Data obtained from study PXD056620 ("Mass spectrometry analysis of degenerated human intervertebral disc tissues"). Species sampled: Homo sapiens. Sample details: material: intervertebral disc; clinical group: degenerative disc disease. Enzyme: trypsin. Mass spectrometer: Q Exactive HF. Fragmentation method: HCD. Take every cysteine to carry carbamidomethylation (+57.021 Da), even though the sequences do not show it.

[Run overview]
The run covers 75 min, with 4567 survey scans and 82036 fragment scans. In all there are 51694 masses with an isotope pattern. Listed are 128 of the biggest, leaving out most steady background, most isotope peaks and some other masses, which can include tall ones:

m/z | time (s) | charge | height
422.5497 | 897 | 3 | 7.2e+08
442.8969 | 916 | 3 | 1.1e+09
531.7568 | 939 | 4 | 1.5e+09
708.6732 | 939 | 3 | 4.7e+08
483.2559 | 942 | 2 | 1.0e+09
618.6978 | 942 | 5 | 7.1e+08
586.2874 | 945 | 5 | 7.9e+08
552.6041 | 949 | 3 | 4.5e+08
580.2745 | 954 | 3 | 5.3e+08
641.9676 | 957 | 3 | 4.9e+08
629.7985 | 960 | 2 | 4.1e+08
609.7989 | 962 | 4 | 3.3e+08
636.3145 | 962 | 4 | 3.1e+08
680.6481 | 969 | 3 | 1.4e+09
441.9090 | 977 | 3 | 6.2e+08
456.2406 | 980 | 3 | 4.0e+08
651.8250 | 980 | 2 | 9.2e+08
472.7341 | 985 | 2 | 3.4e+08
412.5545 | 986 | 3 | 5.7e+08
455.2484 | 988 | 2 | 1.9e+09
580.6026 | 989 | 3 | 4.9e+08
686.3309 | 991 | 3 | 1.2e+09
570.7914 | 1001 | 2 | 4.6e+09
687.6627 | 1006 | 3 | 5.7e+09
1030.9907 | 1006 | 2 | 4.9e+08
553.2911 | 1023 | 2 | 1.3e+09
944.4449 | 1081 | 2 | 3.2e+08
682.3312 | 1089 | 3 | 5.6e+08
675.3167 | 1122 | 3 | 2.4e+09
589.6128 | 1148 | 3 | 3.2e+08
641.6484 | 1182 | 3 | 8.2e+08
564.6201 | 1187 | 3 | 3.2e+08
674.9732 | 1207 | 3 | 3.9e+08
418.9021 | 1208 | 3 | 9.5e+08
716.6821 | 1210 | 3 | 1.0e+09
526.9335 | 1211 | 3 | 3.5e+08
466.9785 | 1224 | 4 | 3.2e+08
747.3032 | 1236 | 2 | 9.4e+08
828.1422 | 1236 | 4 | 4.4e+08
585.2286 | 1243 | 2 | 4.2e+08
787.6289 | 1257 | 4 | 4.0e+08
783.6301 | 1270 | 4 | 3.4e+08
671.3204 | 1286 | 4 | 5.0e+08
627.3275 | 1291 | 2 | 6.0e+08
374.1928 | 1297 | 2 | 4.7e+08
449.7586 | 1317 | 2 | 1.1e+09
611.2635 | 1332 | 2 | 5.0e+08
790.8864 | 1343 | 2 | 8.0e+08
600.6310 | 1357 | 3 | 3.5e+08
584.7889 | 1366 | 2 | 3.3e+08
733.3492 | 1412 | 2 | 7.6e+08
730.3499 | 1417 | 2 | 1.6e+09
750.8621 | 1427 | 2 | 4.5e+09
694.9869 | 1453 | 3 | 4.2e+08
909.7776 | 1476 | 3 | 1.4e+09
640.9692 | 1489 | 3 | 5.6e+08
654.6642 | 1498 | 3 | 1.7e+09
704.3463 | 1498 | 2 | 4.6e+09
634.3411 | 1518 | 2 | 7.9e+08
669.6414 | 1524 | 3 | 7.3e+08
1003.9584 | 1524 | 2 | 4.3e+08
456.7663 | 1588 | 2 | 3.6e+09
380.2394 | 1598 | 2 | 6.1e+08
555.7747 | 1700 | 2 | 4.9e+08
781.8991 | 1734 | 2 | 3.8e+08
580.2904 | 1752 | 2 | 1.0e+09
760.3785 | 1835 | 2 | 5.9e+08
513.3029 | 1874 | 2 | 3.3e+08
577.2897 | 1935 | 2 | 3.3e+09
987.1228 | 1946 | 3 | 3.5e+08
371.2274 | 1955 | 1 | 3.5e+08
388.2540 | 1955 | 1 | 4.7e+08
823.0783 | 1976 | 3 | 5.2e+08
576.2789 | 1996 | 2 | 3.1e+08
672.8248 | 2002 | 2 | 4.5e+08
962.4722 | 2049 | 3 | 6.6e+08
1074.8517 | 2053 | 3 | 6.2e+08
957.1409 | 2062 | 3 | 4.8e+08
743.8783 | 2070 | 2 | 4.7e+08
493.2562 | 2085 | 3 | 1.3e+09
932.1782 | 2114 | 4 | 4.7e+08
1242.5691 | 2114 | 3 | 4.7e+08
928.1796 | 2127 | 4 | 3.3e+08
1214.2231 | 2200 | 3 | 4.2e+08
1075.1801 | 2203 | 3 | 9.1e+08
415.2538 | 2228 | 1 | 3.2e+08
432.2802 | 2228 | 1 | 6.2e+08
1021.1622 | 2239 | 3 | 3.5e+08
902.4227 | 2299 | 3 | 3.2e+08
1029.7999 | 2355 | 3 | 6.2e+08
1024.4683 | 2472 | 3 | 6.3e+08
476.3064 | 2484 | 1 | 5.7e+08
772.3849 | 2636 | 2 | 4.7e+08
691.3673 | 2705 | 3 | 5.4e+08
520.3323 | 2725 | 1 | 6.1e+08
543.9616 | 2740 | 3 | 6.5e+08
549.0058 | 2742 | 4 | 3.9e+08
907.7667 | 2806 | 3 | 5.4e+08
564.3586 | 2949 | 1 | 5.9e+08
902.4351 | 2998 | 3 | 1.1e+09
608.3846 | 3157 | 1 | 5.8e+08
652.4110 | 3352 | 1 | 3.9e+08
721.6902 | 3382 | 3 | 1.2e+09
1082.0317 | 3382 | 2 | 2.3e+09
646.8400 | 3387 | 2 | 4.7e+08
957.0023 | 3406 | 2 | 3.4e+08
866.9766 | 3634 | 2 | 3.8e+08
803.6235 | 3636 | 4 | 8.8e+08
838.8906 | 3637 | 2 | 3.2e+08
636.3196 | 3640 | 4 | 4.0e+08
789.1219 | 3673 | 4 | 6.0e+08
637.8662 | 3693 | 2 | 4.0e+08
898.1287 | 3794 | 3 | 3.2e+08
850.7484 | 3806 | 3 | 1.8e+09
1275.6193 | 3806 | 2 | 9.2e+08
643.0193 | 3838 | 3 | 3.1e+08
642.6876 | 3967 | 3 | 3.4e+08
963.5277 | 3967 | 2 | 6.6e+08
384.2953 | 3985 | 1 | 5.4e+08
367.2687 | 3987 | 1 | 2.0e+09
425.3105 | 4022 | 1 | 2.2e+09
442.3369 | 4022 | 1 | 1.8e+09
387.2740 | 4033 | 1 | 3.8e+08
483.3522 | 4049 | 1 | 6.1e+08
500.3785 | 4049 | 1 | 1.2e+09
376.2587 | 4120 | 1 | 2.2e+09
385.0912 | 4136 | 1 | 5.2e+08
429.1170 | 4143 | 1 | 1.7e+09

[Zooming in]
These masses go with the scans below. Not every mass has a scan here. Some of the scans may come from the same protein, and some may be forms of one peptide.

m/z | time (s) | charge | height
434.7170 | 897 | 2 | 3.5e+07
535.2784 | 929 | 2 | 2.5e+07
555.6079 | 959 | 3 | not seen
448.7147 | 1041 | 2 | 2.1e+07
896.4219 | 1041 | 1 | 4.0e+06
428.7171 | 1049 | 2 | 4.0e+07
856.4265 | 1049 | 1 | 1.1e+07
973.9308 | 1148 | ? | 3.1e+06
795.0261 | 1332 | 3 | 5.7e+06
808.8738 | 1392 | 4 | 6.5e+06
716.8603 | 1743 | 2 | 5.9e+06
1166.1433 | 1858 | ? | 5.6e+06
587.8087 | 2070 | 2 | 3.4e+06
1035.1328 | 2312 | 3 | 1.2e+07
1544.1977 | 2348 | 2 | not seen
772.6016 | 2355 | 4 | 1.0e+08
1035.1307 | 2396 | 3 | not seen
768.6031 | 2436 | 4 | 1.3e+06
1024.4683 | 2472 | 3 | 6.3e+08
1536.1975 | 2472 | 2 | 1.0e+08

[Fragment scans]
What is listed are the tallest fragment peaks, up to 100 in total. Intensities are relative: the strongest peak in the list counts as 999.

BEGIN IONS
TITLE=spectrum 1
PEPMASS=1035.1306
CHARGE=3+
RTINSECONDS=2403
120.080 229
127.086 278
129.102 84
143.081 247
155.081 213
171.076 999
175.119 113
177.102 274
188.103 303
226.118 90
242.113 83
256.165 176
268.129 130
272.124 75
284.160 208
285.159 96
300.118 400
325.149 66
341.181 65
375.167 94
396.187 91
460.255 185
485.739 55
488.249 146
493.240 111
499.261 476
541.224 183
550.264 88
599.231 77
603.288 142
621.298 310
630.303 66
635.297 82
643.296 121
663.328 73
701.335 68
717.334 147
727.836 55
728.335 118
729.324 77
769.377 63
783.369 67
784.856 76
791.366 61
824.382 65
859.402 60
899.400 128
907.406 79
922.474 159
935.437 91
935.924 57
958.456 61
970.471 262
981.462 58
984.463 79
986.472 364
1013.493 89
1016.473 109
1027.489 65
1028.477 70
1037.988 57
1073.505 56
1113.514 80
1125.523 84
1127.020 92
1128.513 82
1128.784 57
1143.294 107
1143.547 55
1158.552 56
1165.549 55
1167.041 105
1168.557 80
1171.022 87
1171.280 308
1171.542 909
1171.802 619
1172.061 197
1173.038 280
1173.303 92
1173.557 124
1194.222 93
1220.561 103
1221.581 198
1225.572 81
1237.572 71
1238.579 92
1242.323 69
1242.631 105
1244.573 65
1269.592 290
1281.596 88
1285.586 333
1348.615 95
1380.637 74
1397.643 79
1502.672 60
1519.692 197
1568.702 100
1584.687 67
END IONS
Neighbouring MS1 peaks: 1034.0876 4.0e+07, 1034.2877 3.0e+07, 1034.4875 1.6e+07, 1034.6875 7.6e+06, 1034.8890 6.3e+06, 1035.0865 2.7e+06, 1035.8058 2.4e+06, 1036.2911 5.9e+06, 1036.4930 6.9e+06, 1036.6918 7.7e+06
ID: GP[Oxidation]PGPAGAP[Oxidation]GPQGFQGNP[Oxidation]GEP[Oxidation]GEPGVSGPM[Oxidation]GP[Oxidation]R
Match confidence: 15%
Other contenders: GP[Oxidation]PGPAGAP[Oxidation]GPQGFQGNP[Oxidation]GEP[Oxidation]GEPGVSGP[Oxidation]M[Oxidation]GPR (confidence 15%); GP[Oxidation]PGPAGAP[Oxidation]GPQGFQGNP[Oxidation]GEP[Oxidation]GEPGVSGP[Oxidation]MGP[Oxidation]R (confidence 5%)
The site of the modification is ambiguous.
Fragment assignments (top candidate): 120.080 is imm(F), 143.081 is a2, 171.076 is b2, 175.119 is y1, 226.118 is GPA internal, 242.113 is GAP[Oxidation] internal, 268.129 is b3, 300.118 is P[Oxidation]GE internal, 325.149 is b4, 341.181 is PGVS internal, 396.187 is P[Oxidation]GPQ internal, 493.240 is b6, 550.264 is b7, 599.231 is P[Oxidation]GEP[Oxidation]GE internal, 603.288 is b8-H2O, 621.298 is b8, 643.296 is y13++, 791.366 is b10, 922.474 is y10-CH4SO, 986.472 is y10, 1016.473 is b12, 1073.505 is b13, 1220.561 is b14, 1221.581 is y13-CH4SO, 1285.586 is y13, 1348.615 is b15, 1502.672 is b17-NH3, 1519.692 is b17, 1584.687 is y16

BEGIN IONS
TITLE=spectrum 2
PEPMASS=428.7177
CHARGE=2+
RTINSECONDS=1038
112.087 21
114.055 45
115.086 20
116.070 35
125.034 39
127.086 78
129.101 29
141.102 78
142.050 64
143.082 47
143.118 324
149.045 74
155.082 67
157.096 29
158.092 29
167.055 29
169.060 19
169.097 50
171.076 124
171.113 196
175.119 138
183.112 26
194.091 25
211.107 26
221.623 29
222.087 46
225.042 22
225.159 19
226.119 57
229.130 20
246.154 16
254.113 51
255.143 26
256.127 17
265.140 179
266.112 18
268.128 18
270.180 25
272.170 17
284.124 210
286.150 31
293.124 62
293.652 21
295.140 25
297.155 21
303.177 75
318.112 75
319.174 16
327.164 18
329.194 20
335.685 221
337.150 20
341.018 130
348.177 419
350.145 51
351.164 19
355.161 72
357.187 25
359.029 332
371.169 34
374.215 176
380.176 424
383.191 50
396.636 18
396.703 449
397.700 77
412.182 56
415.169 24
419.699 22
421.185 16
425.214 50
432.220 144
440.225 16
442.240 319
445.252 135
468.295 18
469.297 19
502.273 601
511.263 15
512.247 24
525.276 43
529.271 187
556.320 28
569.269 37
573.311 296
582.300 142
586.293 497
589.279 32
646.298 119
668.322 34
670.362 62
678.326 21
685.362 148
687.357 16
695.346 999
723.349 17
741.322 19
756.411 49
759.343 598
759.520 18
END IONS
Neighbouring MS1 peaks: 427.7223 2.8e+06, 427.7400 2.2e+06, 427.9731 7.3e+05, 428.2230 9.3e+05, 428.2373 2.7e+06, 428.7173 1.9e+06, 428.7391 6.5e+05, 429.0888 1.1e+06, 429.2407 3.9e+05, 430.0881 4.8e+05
ID: [Formyl]-TGPAGAAGAR
Match confidence: 90%
Fragment assignments: 112.087 is imm(R-NH3), 158.092 is y1-NH3, 169.060 is b2-H2O, 175.119 is y1, 226.119 is GPA internal, 229.130 is y2-NH3, 246.154 is y2, 256.127 is a3, 266.112 is b3-H2O, 284.124 is b3, 286.150 is y3-NH3, 297.155 is PAGA internal, 303.177 is y3, 327.164 is a4, 335.685 is y8++, 337.150 is b4-H2O, 355.161 is b4, 357.187 is y4-NH3, 374.215 is y4, 412.182 is b5, 425.214 is PAGAAG internal, 445.252 is y5, 502.273 is y6, 573.311 is y7, 670.362 is y8

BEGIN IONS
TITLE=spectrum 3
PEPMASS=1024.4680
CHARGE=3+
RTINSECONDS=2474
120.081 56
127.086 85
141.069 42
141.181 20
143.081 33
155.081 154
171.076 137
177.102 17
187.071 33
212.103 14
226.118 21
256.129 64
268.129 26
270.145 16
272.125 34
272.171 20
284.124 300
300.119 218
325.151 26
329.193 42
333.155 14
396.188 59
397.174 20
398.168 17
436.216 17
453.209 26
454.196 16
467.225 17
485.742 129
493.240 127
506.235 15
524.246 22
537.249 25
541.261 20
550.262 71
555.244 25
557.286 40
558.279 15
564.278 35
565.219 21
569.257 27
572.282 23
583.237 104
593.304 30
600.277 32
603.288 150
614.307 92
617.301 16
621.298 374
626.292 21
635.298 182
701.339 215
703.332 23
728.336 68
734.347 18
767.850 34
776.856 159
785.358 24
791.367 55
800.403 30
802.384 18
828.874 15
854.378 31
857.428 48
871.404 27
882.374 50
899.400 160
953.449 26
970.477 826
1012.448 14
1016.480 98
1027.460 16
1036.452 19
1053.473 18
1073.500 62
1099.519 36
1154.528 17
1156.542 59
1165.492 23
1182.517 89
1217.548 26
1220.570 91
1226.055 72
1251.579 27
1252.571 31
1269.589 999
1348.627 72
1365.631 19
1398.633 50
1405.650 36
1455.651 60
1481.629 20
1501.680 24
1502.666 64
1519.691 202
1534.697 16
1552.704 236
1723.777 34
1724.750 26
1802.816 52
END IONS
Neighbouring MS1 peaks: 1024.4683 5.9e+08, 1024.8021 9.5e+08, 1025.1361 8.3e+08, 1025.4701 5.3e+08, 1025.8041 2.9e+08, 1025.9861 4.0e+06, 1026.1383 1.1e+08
ID: GPP[Oxidation]GPAGAP[Oxidation]GPQGFQGNPGEP[Oxidation]GEP[Oxidation]GVSGPMGPR
Match confidence: 65%
Fragment assignments: 120.081 is imm(F), 127.086 is a2, 143.081 is P[Oxidation]G-CO internal, 155.081 is b2, 171.076 is P[Oxidation]G internal, 187.071 is GE internal, 212.103 is NP internal, 226.118 is PQ internal, 268.129 is b3, 270.145 is P[Oxidation]GV internal, 272.171 is y2, 284.124 is PGE internal, 300.119 is GEP[Oxidation] internal, 325.151 is b4, 329.193 is y3, 333.155 is QGF internal, 396.188 is P[Oxidation]GPQ internal, 397.174 is PGEP[Oxidation] internal, 398.168 is NPGE internal, 436.216 is PP[Oxidation]GPA internal, 453.209 is P[Oxidation]GPQG internal, 454.196 is PGEP[Oxidation]G internal, 467.225 is P[Oxidation]GPAGA internal, 485.742 is y10++, 493.240 is b6, 541.261 is y11-H2O++, 550.262 is b7, 557.286 is y5, 569.257 is P[Oxidation]GEP[Oxidation]GV internal, 583.237 is PGEP[Oxidation]GE internal, 593.304 is a8, 600.277 is P[Oxidation]GPQGF internal, 603.288 is b8-H2O, 614.307 is y6, 621.298 is b8, 626.292 is y13-H2O++, 635.298 is y13++, 701.339 is y7, 728.336 is y15++, 734.347 is b9, 767.850 is y16-H2O++, 776.856 is y16++, 791.367 is b10, 800.403 is y8, 857.428 is y9, 953.449 is y10-NH3, 970.477 is y10, 1016.480 is b12, 1073.500 is b13, 1099.519 is y11, 1156.542 is y12, 1217.548 is y25-NH3++, 1220.570 is b14, 1226.055 is y25++, 1251.579 is y13-H2O, 1252.571 is y13-NH3, 1269.589 is y13, 1348.627 is b15, 1398.633 is y14, 1405.650 is b16, 1455.651 is y15, 1501.680 is b17-H2O, 1502.666 is b17-NH3, 1519.691 is b17, 1534.697 is y16-H2O, 1552.704 is y16, 1723.777 is y18, 1802.816 is b20

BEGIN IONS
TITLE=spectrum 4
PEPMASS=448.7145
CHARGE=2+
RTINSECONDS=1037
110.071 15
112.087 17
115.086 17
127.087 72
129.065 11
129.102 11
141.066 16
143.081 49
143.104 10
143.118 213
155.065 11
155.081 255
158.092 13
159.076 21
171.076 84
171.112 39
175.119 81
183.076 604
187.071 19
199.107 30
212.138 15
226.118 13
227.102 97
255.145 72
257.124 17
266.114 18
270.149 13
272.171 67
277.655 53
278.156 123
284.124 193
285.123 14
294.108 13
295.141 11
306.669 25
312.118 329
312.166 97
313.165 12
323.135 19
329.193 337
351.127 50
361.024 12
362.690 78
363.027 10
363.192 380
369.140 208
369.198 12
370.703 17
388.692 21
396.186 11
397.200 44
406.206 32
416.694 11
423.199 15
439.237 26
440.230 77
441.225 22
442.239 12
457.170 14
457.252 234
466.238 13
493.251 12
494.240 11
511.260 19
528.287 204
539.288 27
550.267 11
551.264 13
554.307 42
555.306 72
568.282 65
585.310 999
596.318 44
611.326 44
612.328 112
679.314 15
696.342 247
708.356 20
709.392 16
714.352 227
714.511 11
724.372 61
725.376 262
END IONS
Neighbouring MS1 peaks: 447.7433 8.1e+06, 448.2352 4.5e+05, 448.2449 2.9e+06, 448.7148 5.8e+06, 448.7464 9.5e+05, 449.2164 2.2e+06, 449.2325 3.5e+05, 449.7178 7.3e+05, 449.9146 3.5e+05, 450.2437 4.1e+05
ID: [Formyl]-GPEGAQGPR
Match confidence: 90%
Fragment assignments: 112.087 is imm(R-NH3), 129.065 is GA internal, 155.081 is a2, 158.092 is y1-NH3, 159.076 is EG-CO internal, 175.119 is y1, 183.076 is b2, 187.071 is EG internal, 199.107 is PE-CO internal, 227.102 is PE internal, 255.145 is y2-NH3, 257.124 is GAQ internal, 272.171 is y2, 284.124 is a3, 294.108 is b3-H2O, 312.118 is b3, 312.166 is y3-NH3, 329.193 is y3, 351.127 is b4-H2O, 369.140 is b4, 397.200 is y8-H2O++, 406.206 is y8++, 439.237 is y4-H2O, 457.252 is y4, 511.260 is y5-NH3, 528.287 is y5, 568.282 is y6-NH3, 585.310 is y6, 696.342 is y7-H2O, 714.352 is y7

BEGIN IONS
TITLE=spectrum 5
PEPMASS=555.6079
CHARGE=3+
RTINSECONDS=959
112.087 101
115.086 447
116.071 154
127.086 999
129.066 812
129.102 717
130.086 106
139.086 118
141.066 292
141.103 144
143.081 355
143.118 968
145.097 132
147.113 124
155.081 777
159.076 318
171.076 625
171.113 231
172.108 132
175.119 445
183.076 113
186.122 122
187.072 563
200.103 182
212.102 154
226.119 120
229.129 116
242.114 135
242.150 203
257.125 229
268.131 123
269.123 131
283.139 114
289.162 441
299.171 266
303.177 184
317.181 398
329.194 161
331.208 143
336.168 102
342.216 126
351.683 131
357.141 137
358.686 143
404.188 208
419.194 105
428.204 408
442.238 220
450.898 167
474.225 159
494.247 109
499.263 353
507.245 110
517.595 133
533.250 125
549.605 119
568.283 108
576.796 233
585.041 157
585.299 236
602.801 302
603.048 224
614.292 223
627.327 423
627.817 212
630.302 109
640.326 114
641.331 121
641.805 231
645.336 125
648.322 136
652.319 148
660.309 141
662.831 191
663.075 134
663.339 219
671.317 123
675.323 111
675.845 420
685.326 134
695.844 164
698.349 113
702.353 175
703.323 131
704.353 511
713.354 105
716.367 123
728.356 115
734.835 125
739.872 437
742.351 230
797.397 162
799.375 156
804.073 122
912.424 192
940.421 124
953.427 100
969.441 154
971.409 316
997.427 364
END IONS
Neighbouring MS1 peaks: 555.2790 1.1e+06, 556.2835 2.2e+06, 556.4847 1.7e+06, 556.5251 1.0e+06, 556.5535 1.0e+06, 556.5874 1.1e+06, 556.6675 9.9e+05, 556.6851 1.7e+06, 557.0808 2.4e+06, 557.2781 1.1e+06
ID: GEAGPTGARGPEGAQGPR
Match confidence: 99%
Fragment assignments: 112.087 is imm(R-NH3), 159.076 is a2, 175.119 is y1, 187.072 is b2, 229.129 is y4++, 329.194 is y3, 419.194 is b10-NH3++, 549.605 is parent-H2O+++, 568.283 is y6-NH3, 576.796 is y12++, 627.327 is y13++, 660.309 is b15-NH3++, 675.845 is y14++, 695.844 is y15-NH3++, 704.353 is y15++, 739.872 is y16++, 797.397 is b9

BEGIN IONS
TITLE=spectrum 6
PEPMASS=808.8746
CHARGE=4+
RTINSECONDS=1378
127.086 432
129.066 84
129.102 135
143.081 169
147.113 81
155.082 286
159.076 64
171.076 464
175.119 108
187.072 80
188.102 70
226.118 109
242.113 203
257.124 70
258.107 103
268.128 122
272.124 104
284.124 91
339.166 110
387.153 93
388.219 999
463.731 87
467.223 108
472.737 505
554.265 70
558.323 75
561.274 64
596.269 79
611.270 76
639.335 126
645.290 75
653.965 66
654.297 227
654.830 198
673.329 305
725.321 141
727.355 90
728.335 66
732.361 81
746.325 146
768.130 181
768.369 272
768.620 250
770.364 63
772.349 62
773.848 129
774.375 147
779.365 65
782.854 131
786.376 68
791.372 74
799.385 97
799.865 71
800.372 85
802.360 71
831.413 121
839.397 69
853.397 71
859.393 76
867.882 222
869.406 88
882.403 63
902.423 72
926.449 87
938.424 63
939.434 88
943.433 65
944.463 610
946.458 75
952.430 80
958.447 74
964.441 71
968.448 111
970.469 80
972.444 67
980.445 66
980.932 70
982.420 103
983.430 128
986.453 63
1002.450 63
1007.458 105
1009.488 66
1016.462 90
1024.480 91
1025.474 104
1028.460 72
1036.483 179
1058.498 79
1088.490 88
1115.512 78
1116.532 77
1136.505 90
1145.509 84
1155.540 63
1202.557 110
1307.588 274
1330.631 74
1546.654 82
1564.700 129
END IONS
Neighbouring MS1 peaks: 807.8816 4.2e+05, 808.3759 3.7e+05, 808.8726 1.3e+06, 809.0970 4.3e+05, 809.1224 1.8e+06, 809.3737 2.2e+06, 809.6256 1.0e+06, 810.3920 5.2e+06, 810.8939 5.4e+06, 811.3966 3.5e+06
ID: GPEGAQGPRGEP[Oxidation]GTP[Oxidation]GSP[Oxidation]GPAGASGNP[Oxidation]GTDGIP[Oxidation]GAK
Match confidence: 40%
Fragment assignments: 127.086 is a2, 129.066 is GA internal, 129.102 is y1-H2O, 143.081 is P[Oxidation]G-CO internal, 147.113 is y1, 155.082 is b2, 159.076 is GT internal, 171.076 is P[Oxidation]G internal, 187.072 is EG internal, 226.118 is GPA internal, 242.113 is P[Oxidation]GA internal, 257.124 is GAQ internal, 258.107 is EGA internal, 268.128 is P[Oxidation]GP internal, 272.124 is P[Oxidation]GT internal, 284.124 is b3, 339.166 is P[Oxidation]GPA internal, 387.153 is P[Oxidation]GTD internal, 388.219 is y4, 463.731 is y10-H2O++, 467.223 is P[Oxidation]GPAGA internal, 472.737 is y10++, 558.323 is y6, 645.290 is b14-H2O++, 654.297 is b14++, 773.848 is b17-H2O++, 782.854 is b17++, 831.413 is y9, 867.882 is b19++, 869.406 is y20-H2O++, 926.449 is y10-H2O, 943.433 is b21-NH3++, 944.463 is y10, 980.445 is b22++, 1007.458 is b23-NH3++, 1036.483 is b11, 1058.498 is y11, 1115.512 is y12, 1136.505 is b26-NH3++, 1202.557 is y13, 1307.588 is b14, 1330.631 is y15, 1564.700 is b17

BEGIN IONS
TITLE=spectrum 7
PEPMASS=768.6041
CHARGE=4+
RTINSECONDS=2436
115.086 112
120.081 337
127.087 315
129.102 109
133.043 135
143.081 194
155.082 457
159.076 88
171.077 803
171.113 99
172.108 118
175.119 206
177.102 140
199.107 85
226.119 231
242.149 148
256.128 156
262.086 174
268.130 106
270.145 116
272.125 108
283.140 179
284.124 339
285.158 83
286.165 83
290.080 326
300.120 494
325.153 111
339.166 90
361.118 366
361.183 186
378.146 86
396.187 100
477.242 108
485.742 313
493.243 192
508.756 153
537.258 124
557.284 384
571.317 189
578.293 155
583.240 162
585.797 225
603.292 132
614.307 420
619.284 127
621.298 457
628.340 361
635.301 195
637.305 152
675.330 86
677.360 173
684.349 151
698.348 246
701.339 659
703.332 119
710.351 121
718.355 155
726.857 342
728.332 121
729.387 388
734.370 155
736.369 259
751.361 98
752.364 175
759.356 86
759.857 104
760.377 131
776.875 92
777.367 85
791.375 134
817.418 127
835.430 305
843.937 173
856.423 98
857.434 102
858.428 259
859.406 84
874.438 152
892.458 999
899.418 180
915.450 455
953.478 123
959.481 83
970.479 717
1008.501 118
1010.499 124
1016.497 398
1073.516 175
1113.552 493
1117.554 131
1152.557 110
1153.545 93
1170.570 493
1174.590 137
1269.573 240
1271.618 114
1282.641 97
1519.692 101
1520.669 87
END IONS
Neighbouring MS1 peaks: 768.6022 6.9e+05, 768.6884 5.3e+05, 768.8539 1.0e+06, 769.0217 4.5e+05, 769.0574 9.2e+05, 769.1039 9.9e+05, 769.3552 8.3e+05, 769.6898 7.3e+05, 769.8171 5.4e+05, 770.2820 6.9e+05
ID: GPP[Oxidation]GPAGAP[Oxidation]GPQGFQGNPGEP[Oxidation]GEP[Oxidation]GVSGPMGPR
Match confidence: 70%
Fragment assignments: 120.081 is imm(F), 127.087 is a2, 155.082 is b2, 175.119 is y1, 226.119 is GPA internal, 268.130 is b3, 270.145 is P[Oxidation]GV internal, 283.140 is GPQ internal, 284.124 is PGE internal, 300.120 is GEP[Oxidation] internal, 325.153 is b4, 339.166 is P[Oxidation]GPA internal, 396.187 is P[Oxidation]GPQ internal, 485.742 is y10++, 493.243 is b6, 557.284 is y5, 583.240 is PGEP[Oxidation]GE internal, 603.292 is b8-H2O, 614.307 is y6, 621.298 is b8, 635.301 is y13++, 701.339 is y7, 728.332 is y15++, 791.375 is b10, 857.434 is y9, 970.479 is y10, 1016.497 is b12, 1073.516 is b13, 1269.573 is y13, 1519.692 is b17

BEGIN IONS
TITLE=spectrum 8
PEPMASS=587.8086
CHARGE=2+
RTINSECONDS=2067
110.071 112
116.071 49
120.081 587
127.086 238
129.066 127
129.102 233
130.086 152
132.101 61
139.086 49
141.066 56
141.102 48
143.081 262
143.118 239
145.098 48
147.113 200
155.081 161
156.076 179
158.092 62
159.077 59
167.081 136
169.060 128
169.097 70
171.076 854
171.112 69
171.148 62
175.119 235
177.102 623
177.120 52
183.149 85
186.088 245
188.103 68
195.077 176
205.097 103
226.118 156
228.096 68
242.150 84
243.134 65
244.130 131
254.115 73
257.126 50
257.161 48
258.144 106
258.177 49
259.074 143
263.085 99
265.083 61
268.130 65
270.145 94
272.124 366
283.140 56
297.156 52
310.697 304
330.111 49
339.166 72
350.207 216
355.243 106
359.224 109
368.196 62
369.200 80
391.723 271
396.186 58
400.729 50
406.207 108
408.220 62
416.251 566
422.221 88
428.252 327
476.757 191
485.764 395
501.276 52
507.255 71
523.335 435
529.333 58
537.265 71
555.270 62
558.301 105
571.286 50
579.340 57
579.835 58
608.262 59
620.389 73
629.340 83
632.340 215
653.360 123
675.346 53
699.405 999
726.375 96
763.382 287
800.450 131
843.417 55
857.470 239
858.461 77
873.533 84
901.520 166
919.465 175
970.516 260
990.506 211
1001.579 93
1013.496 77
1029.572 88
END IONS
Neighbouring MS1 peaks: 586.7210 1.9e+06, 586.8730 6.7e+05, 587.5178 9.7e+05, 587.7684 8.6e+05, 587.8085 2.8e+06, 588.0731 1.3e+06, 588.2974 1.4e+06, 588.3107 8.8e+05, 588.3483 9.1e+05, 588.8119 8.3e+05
ID: GFP[Oxidation]GTP[Oxidation]GLP[Oxidation]GVK
Match confidence: 75%
Fragment assignments: 120.081 is imm(F), 129.102 is y1-H2O, 130.086 is y1-NH3, 147.113 is y1, 177.102 is a2, 205.097 is b2, 254.115 is P[Oxidation]GT-H2O internal, 270.145 is P[Oxidation]GV internal, 272.124 is P[Oxidation]GT internal, 350.207 is y7++, 391.723 is y8-H2O++, 400.729 is y8++, 416.251 is y4, 476.757 is y10-H2O++, 485.764 is y10++, 529.333 is y5, 699.405 is y7, 800.450 is y8, 857.470 is y9, 970.516 is y10

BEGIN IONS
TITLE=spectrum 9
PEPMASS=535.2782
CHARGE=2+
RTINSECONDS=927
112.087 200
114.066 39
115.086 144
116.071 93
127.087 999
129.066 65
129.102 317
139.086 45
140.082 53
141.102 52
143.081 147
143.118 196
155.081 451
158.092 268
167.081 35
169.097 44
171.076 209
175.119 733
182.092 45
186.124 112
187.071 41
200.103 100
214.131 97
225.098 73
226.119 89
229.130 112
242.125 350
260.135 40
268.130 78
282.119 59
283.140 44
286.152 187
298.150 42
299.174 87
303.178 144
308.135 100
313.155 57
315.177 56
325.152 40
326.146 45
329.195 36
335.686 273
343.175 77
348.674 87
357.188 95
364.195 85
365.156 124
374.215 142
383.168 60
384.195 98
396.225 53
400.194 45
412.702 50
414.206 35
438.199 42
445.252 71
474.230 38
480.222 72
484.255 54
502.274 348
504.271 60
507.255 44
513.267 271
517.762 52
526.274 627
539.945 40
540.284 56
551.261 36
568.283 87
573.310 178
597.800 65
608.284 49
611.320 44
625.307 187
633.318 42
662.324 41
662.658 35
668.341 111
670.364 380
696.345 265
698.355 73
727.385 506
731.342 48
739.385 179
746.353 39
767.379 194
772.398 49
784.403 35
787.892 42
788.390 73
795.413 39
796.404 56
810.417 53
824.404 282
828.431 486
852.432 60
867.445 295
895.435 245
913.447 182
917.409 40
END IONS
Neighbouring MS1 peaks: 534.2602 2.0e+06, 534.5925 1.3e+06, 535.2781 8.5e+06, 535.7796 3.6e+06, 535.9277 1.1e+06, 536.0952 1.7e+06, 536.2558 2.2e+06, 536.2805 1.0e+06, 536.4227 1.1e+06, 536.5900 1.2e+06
Against scan 2, this peptide measures about 213.12 Da heavier. Shared peaks include that scan's y1, y3, y4, y5, y6, y7, y8 and y8++. Shifted by that mass: that scan's b4 to 568.283 (b6 here), b5 to 625.307 (b7 here).
ID: [Formyl]-GRTGPAGAAGAR
Match confidence: 90%
Fragment assignments: 112.087 is imm(R-NH3), 115.086 is AA-CO internal, 127.087 is GP-CO internal, 129.066 is AG internal, 141.102 is PA-CO internal, 143.081 is AA internal, 155.081 is GP internal, 158.092 is y1-NH3, 169.097 is PA internal, 175.119 is y1, 200.103 is AGA internal, 214.131 is a2, 225.098 is b2-NH3, 226.119 is GPA internal, 229.130 is y2-NH3, 242.125 is b2, 283.140 is GPAG internal, 286.152 is y3-NH3, 303.178 is y3, 313.155 is b7++, 315.177 is a3, 326.146 is b3-NH3, 335.686 is y8++, 343.175 is b3, 348.674 is b8++, 357.188 is y4-NH3, 364.195 is y9++, 374.215 is y4, 383.168 is b4-NH3, 384.195 is b9++, 400.194 is b4, 412.702 is b10++, 445.252 is y5, 480.222 is b5-NH3, 484.255 is y11-NH3++, 502.274 is y6, 526.274 is parent-H2O++, 551.261 is b6-NH3, 568.283 is b6, 573.310 is y7, 608.284 is b7-NH3, 625.307 is b7, 670.364 is y8, 696.345 is b8, 727.385 is y9, 739.385 is a9, 767.379 is b9, 796.404 is a10, 810.417 is y10-H2O, 824.404 is b10, 828.431 is y10, 867.445 is a11, 895.435 is b11

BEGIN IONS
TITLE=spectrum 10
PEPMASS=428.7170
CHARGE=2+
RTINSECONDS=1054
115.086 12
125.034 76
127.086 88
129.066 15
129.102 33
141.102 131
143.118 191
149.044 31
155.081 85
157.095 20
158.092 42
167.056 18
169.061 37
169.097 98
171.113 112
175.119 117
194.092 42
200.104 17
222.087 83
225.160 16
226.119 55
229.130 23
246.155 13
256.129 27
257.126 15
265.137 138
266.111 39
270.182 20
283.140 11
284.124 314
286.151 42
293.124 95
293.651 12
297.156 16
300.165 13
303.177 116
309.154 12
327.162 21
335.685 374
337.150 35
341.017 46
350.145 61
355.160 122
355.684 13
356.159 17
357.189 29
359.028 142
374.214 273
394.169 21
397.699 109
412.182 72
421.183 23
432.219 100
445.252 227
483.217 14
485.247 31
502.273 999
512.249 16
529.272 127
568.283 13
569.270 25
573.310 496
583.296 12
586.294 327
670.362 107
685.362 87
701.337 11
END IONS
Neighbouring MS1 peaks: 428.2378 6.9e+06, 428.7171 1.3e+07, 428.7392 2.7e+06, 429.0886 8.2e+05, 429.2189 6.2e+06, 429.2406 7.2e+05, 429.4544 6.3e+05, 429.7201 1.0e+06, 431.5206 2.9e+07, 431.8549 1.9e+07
Same precursor as scan 2 and at about the same time. Recurring here: scan 2's y2, y3, y4, y5, y6, y7, y8 and y8++.
ID: [Formyl]-TGPAGAAGAR
Match confidence: 90%
Fragment assignments: 127.086 is GP-CO internal, 129.066 is AG internal, 141.102 is PA-CO internal, 155.081 is GP internal, 158.092 is y1-NH3, 169.061 is b2-H2O, 169.097 is PA internal, 175.119 is y1, 200.104 is AGA internal, 226.119 is GPA internal, 229.130 is y2-NH3, 246.155 is y2, 256.129 is a3, 257.126 is GAAG internal, 266.111 is b3-H2O, 283.140 is GPAG internal, 284.124 is b3, 286.151 is y3-NH3, 297.156 is PAGA internal, 303.177 is y3, 335.685 is y8++, 337.150 is b4-H2O, 355.160 is b4, 355.684 is y9-NH3++, 357.189 is y4-NH3, 374.214 is y4, 394.169 is b5-H2O, 412.182 is b5, 445.252 is y5, 483.217 is b6, 485.247 is y6-NH3, 502.273 is y6, 573.310 is y7, 670.362 is y8

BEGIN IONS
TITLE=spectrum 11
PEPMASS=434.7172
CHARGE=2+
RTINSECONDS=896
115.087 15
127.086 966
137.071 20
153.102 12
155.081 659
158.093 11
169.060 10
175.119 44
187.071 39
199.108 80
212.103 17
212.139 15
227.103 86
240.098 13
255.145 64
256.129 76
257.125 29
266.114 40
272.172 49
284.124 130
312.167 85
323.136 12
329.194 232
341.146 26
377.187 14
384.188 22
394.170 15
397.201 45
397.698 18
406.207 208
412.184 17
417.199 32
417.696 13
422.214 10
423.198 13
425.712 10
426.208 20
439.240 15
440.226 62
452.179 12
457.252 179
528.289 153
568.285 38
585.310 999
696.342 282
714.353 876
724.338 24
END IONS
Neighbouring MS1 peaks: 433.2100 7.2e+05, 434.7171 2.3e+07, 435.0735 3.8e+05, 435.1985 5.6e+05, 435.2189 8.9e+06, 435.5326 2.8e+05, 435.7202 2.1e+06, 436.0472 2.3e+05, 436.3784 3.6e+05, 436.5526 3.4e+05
Against scan 4, this peptide measures about 27.99 Da lighter. The peaks in common include scan 4's y1, y2, y3, y4, y5, y6, y7 and y8++. Moved by the same mass: that scan's b2 to 155.081, b3 to 284.124, b4 to 341.146.
ID: GPEGAQGPR
Match confidence: 99%
Fragment assignments: 127.086 is a2, 137.071 is b2-H2O, 155.081 is b2, 158.093 is y1-NH3, 169.060 is EG-H2O internal, 175.119 is y1, 187.071 is EG internal, 199.108 is PE-CO internal, 227.103 is PE internal, 255.145 is y2-NH3, 256.129 is a3, 257.125 is GAQ internal, 266.114 is b3-H2O, 272.172 is y2, 284.124 is b3, 312.167 is y3-NH3, 323.136 is b4-H2O, 329.194 is y3, 341.146 is b4, 384.188 is a5, 394.170 is b5-H2O, 397.201 is y8-H2O++, 397.698 is y8-NH3++, 406.207 is y8++, 412.184 is b5, 425.712 is parent-H2O++, 426.208 is parent-NH3++, 439.240 is y4-H2O, 440.226 is y4-NH3, 457.252 is y4, 528.289 is y5, 568.285 is y6-NH3, 585.310 is y6, 696.342 is y7-H2O, 714.353 is y7

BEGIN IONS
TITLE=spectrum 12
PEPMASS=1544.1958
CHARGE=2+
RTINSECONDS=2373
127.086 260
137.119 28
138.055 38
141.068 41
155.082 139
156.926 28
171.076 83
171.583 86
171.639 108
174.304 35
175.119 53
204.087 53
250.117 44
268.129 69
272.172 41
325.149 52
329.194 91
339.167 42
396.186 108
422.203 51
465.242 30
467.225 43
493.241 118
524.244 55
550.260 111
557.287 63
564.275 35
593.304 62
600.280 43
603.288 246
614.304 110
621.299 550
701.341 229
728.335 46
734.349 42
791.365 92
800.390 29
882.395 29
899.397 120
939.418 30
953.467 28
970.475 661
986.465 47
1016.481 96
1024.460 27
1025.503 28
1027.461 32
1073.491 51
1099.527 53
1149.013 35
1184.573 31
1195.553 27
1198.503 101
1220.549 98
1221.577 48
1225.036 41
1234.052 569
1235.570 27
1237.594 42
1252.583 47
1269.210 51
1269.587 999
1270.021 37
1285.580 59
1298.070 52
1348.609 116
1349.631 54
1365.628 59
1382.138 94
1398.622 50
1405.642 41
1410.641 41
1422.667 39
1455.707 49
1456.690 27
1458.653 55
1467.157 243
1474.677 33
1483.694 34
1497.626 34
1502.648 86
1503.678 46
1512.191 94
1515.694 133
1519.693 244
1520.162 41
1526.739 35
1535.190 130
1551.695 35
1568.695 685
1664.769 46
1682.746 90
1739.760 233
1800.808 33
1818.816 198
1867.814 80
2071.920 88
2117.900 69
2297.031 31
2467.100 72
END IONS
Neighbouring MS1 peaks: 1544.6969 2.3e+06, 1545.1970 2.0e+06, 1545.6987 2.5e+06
ID: GPP[Oxidation]GPAGAP[Oxidation]GPQGFQGNP[Oxidation]GEP[Oxidation]GEP[Oxidation]GVSGPMGPR
Match confidence: 75%
Fragment assignments: 127.086 is a2, 155.082 is b2, 171.076 is P[Oxidation]G internal, 175.119 is y1, 250.117 is b3-H2O, 268.129 is b3, 272.172 is y2, 325.149 is b4, 329.194 is y3, 339.167 is P[Oxidation]GPA internal, 396.186 is P[Oxidation]GPQ internal, 422.203 is b5, 467.225 is P[Oxidation]GPAGA internal, 493.241 is b6, 550.260 is b7, 557.287 is y5, 593.304 is a8, 600.280 is P[Oxidation]GPQGF internal, 603.288 is b8-H2O, 614.304 is y6, 621.299 is b8, 701.341 is y7, 734.349 is b9, 791.365 is b10, 953.467 is y10-NH3, 970.475 is y10, 1016.481 is b12, 1027.461 is y21-H2O++, 1073.491 is b13, 1099.527 is y11, 1149.013 is y23++, 1220.549 is b14, 1225.036 is y25-H2O++, 1234.052 is y25++, 1252.583 is y13-NH3, 1269.587 is y13, 1298.070 is y27++, 1348.609 is b15, 1382.138 is y29++, 1398.622 is y14, 1405.642 is b16, 1410.641 is y30++, 1458.653 is y31-NH3++, 1467.157 is y31++, 1502.648 is b17-NH3, 1515.694 is y32++, 1519.693 is b17, 1535.190 is parent-H2O++, 1551.695 is y16-NH3, 1568.695 is y16, 1682.746 is y17, 1739.760 is y18, 1800.808 is b20-H2O, 1818.816 is b20, 1867.814 is y19, 2071.920 is y21, 2117.900 is b23, 2297.031 is y23, 2467.100 is y25

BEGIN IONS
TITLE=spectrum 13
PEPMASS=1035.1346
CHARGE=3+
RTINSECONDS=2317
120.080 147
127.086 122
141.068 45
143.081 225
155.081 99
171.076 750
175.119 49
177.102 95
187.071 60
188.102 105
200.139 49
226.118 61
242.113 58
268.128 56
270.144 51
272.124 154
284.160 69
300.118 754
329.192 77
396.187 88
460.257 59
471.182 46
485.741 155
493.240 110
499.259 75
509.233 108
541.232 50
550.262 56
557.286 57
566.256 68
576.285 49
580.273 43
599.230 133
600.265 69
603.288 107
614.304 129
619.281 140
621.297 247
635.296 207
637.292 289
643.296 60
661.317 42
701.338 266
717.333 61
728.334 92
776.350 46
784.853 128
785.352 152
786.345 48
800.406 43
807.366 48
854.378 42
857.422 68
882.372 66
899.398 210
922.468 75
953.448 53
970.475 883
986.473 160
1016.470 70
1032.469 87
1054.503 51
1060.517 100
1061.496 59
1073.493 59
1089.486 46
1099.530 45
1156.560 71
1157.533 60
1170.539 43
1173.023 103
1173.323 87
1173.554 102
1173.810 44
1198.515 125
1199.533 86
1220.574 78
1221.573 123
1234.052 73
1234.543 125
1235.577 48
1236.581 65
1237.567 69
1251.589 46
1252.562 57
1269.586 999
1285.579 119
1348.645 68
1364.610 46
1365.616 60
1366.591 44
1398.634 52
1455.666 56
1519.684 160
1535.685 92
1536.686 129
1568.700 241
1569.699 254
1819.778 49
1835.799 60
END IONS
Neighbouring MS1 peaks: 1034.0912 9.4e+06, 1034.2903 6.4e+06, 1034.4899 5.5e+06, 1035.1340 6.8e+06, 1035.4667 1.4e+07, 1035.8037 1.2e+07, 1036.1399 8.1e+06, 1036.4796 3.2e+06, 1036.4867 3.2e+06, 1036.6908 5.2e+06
ID: GP[Oxidation]P[Oxidation]GPAGAP[Oxidation]GPQGFQGNP[Oxidation]GEP[Oxidation]GEP[Oxidation]GVSGPMGPR
Match confidence: 65%
Fragment assignments: 120.080 is imm(F), 127.086 is GP-CO internal, 143.081 is a2, 155.081 is GP internal, 171.076 is b2, 175.119 is y1, 187.071 is GE internal, 226.118 is PQ internal, 242.113 is GAP[Oxidation] internal, 268.128 is P[Oxidation]GP internal, 270.144 is P[Oxidation]GV internal, 300.118 is P[Oxidation]GE internal, 329.192 is y3, 396.187 is P[Oxidation]GPQ internal, 485.741 is y10++, 509.233 is b6, 550.262 is y11++, 557.286 is y5, 566.256 is b7, 599.230 is P[Oxidation]GEP[Oxidation]GE internal, 614.304 is y6, 619.281 is b8-H2O, 635.296 is y13++, 637.292 is b8, 701.338 is y7, 728.334 is y15++, 776.350 is y16-NH3++, 784.853 is y16++, 785.352 is y16++ isotope, 800.406 is y8, 807.366 is b10, 857.422 is y9, 953.448 is y10-NH3, 970.475 is y10, 1032.469 is b12, 1061.496 is a13, 1089.486 is b13, 1099.530 is y11, 1234.052 is y25++, 1251.589 is y13-H2O, 1252.562 is y13-NH3, 1269.586 is y13, 1364.610 is b15, 1365.616 is b15 isotope, 1398.634 is y14, 1455.666 is y15, 1535.685 is b17, 1536.686 is b17 isotope, 1568.700 is y16, 1569.699 is y16 isotope

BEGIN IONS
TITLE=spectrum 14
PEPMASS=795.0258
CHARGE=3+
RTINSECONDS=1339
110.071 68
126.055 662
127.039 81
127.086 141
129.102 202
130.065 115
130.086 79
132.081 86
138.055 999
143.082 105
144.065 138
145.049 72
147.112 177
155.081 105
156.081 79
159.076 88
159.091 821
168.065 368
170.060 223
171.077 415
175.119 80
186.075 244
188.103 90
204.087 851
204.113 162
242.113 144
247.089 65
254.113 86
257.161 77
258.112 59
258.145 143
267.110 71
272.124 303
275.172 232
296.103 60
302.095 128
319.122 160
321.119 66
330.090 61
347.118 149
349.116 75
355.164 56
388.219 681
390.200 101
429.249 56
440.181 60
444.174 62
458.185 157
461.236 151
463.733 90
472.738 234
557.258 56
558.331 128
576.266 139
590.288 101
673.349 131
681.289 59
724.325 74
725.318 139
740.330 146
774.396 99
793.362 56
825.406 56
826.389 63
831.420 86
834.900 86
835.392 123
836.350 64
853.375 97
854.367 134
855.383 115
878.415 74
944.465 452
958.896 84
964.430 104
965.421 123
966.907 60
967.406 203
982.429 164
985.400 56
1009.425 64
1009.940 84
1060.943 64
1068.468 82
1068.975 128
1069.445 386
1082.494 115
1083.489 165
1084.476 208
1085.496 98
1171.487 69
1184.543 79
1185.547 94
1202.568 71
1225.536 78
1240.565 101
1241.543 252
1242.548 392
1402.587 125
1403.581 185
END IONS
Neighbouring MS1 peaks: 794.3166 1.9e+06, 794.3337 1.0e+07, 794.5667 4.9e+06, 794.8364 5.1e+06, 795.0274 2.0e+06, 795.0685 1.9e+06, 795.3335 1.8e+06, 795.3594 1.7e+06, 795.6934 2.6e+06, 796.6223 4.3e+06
ID: GEP[Oxidation]GTP[Oxidation]GSP[Oxidation]GPAGASGNP[Oxidation]GTDGIP[Oxidation]GAK
Match confidence: 65%
Fragment assignments: 129.102 is y1-H2O, 130.086 is y1-NH3, 147.112 is y1, 159.076 is a2, 242.113 is P[Oxidation]GA internal, 257.161 is y3-H2O, 258.145 is y3-NH3, 272.124 is a3, 275.172 is y3, 355.164 is SP[Oxidation]GP internal, 388.219 is y4, 440.181 is b5-H2O, 444.174 is P[Oxidation]GTDG internal, 458.185 is b5, 463.733 is y10-H2O++, 472.738 is y10++, 557.258 is P[Oxidation]GTDGI internal, 558.331 is y6, 673.349 is y7, 774.396 is y8, 826.389 is y19-NH3++, 831.420 is y9, 834.900 is y19++, 878.415 is y20++, 944.465 is y10, 982.429 is b11, 1184.543 is y13-H2O, 1185.547 is y13-NH3, 1202.568 is y13

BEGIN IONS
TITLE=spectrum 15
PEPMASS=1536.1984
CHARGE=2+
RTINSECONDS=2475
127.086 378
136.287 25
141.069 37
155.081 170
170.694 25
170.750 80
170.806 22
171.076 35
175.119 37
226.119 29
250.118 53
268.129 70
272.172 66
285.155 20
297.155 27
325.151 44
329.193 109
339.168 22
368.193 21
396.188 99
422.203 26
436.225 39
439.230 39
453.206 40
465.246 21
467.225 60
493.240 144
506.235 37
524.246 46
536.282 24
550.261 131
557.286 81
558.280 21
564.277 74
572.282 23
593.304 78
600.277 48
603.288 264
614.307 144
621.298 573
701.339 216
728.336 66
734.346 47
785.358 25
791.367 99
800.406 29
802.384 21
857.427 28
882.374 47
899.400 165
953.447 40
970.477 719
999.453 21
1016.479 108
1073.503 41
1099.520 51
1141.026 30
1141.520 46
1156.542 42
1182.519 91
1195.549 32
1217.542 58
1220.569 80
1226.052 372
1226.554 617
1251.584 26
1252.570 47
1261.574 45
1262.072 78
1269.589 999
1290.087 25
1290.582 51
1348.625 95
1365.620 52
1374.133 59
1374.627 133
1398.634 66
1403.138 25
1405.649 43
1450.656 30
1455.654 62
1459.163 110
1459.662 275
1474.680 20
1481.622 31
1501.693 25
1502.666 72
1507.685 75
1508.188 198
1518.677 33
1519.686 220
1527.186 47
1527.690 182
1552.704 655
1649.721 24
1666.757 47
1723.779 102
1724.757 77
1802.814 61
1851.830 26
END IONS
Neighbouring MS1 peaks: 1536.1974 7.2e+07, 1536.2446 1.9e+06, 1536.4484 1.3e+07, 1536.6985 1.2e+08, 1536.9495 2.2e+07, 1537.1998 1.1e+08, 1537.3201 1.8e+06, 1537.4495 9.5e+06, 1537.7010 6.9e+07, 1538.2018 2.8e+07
ID: GPP[Oxidation]GPAGAP[Oxidation]GPQGFQGNPGEP[Oxidation]GEP[Oxidation]GVSGPMGPR
Match confidence: 75%
Fragment assignments: 127.086 is a2, 155.081 is b2, 171.076 is P[Oxidation]G internal, 175.119 is y1, 226.119 is PQ internal, 250.118 is b3-H2O, 268.129 is b3, 272.172 is y2, 297.155 is a4, 325.151 is b4, 329.193 is y3, 339.168 is P[Oxidation]GPA internal, 396.188 is P[Oxidation]GPQ internal, 422.203 is b5, 453.206 is P[Oxidation]GPQG internal, 465.246 is a6, 467.225 is P[Oxidation]GPAGA internal, 493.240 is b6, 550.261 is b7, 557.286 is y5, 593.304 is a8, 600.277 is P[Oxidation]GPQGF internal, 603.288 is b8-H2O, 614.307 is y6, 621.298 is b8, 701.339 is y7, 734.346 is b9, 791.367 is b10, 800.406 is y8, 857.427 is y9, 953.447 is y10-NH3, 970.477 is y10, 999.453 is b12-NH3, 1016.479 is b12, 1073.503 is b13, 1099.520 is y11, 1141.026 is y23++, 1141.520 is y23++ isotope, 1156.542 is y12, 1217.542 is y25-NH3++, 1220.569 is b14, 1226.052 is y25++, 1226.554 is y25++ isotope, 1251.584 is y13-H2O, 1252.570 is y13-NH3, 1261.574 is y26++, 1262.072 is y26++ isotope, 1269.589 is y13, 1290.087 is y27++, 1290.582 is y27++ isotope, 1348.625 is b15, 1365.620 is y29-NH3++, 1374.133 is y29++, 1374.627 is y29++ isotope, 1398.634 is y14, 1405.649 is b16, 1450.656 is y31-NH3++, 1455.654 is y15, 1459.163 is y31++, 1459.662 is y31++ isotope, 1501.693 is b17-H2O, 1502.666 is b17-NH3, 1507.685 is y32++, 1508.188 is y32++ isotope, 1519.686 is b17, 1527.186 is parent-H2O++, 1527.690 is parent-NH3++, 1552.704 is y16, 1649.721 is y17-NH3, 1666.757 is y17, 1723.779 is y18, 1802.814 is b20, 1851.830 is y19

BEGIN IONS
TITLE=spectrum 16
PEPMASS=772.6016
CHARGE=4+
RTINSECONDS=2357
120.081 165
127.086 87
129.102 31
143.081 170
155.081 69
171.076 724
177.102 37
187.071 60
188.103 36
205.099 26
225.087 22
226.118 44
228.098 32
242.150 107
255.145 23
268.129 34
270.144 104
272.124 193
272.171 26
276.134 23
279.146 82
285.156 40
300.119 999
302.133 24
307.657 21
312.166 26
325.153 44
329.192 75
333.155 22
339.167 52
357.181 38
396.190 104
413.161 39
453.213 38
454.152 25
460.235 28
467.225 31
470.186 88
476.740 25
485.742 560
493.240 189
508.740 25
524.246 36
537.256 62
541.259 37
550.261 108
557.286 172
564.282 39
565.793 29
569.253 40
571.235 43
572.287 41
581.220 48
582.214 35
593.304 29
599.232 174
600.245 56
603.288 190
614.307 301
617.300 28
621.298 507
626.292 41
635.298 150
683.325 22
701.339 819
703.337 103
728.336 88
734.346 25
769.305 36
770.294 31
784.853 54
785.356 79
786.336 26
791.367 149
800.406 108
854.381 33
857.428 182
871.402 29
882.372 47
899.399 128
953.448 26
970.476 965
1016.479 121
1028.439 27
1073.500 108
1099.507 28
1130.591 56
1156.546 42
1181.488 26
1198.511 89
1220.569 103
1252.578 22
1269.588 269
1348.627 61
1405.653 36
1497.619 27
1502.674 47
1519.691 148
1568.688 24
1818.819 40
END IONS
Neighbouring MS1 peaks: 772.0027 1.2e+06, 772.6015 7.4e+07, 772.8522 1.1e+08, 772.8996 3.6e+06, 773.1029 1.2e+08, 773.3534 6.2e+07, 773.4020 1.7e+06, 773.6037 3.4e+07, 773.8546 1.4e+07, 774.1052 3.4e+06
ID: GPP[Oxidation]GPAGAP[Oxidation]GPQGFQGNP[Oxidation]GEP[Oxidation]GEP[Oxidation]GVSGPMGPR
Match confidence: 70%
Fragment assignments: 120.081 is imm(F), 127.086 is a2, 143.081 is P[Oxidation]G-CO internal, 155.081 is b2, 171.076 is P[Oxidation]G internal, 187.071 is GE internal, 226.118 is PQ internal, 228.098 is NP[Oxidation] internal, 255.145 is y2-NH3, 268.129 is b3, 270.144 is P[Oxidation]GV internal, 272.171 is y2, 276.134 is FQ internal, 279.146 is y5++, 300.119 is P[Oxidation]GE internal, 307.657 is y6++, 312.166 is y3-NH3, 325.153 is b4, 329.192 is y3, 333.155 is QGF internal, 339.167 is P[Oxidation]GPA internal, 396.190 is P[Oxidation]GPQ internal, 460.235 is y4, 467.225 is P[Oxidation]GPAGA internal, 470.186 is P[Oxidation]GEP[Oxidation]G internal, 476.740 is y10-H2O++, 485.742 is y10++, 493.240 is b6, 541.259 is y11-H2O++, 550.261 is b7, 557.286 is y5, 569.253 is P[Oxidation]GEP[Oxidation]GV internal, 593.304 is a8, 599.232 is P[Oxidation]GEP[Oxidation]GE internal, 603.288 is b8-H2O, 614.307 is y6, 621.298 is b8, 626.292 is y13-H2O++, 635.298 is y13++, 683.325 is y7-H2O, 701.339 is y7, 728.336 is y15++, 734.346 is b9, 784.853 is y16++, 785.356 is y16++ isotope, 791.367 is b10, 800.406 is y8, 857.428 is y9, 953.448 is y10-NH3, 970.476 is y10, 1016.479 is b12, 1073.500 is b13, 1156.546 is y12, 1220.569 is b14, 1269.588 is y13, 1348.627 is b15, 1405.653 is b16, 1502.674 is b17-NH3, 1519.691 is b17, 1568.688 is y16

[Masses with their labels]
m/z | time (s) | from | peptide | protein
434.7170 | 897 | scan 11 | GPEGAQGPR | COL2A1
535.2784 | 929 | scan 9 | [Formyl]-GRTGPAGAAGAR | COL2A1
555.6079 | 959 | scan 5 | GEAGPTGARGPEGAQGPR | COL2A1
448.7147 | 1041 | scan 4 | [Formyl]-GPEGAQGPR | COL2A1
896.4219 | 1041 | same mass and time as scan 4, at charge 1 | [Formyl]-GPEGAQGPR | COL2A1
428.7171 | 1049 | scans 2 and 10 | [Formyl]-TGPAGAAGAR | COL2A1
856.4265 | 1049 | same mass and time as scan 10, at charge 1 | [Formyl]-TGPAGAAGAR | COL2A1
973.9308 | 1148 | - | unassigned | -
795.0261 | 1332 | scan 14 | GEP[Oxidation]GTP[Oxidation]GSP[Oxidation]GPAGASGNP[Oxidation]GTDGIP[Oxidation]GAK (uncertain) | COL2A1, if the peptide is right
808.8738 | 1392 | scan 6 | GPEGAQGPRGEP[Oxidation]GTP[Oxidation]GSP[Oxidation]GPAGASGNP[Oxidation]GTDGIP[Oxidation]GAK (only a guess) | COL2A1, if the peptide is right
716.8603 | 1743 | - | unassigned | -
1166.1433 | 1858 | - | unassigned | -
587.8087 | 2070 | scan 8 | GFP[Oxidation]GTP[Oxidation]GLP[Oxidation]GVK (uncertain) | COL2A1, if the peptide is right
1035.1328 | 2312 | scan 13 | GP[Oxidation]P[Oxidation]GPAGAP[Oxidation]GPQGFQGNP[Oxidation]GEP[Oxidation]GEP[Oxidation]GVSGPMGPR (uncertain) | COL2A1, if the peptide is right
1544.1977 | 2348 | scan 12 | GPP[Oxidation]GPAGAP[Oxidation]GPQGFQGNP[Oxidation]GEP[Oxidation]GEP[Oxidation]GVSGPMGPR (uncertain) | COL2A1, if the peptide is right
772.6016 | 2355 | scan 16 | GPP[Oxidation]GPAGAP[Oxidation]GPQGFQGNP[Oxidation]GEP[Oxidation]GEP[Oxidation]GVSGPMGPR (uncertain) | COL2A1, if the peptide is right
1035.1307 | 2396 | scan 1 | GP[Oxidation]PGPAGAP[Oxidation]GPQGFQGNP[Oxidation]GEP[Oxidation]GEPGVSGPM[Oxidation]GP[Oxidation]R (only a guess) | COL2A1, if the peptide is right
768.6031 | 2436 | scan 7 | GPP[Oxidation]GPAGAP[Oxidation]GPQGFQGNPGEP[Oxidation]GEP[Oxidation]GVSGPMGPR (uncertain) | COL2A1, if the peptide is right
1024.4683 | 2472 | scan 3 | GPP[Oxidation]GPAGAP[Oxidation]GPQGFQGNPGEP[Oxidation]GEP[Oxidation]GVSGPMGPR (uncertain) | COL2A1, if the peptide is right
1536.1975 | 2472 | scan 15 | GPP[Oxidation]GPAGAP[Oxidation]GPQGFQGNPGEP[Oxidation]GEP[Oxidation]GVSGPMGPR (uncertain) | COL2A1, if the peptide is right

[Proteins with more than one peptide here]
- Scans 2, 4, 5, 9, 10 and 11: 4 peptides of Collagen alpha-1(II) chain (COL2A1, P02458). These scans cover residues 333-344 and 375-392 of its 1487 residues. Scans 1, 3, 6, 7, 8, 12, 13, 14, 15 and 16 may belong here too.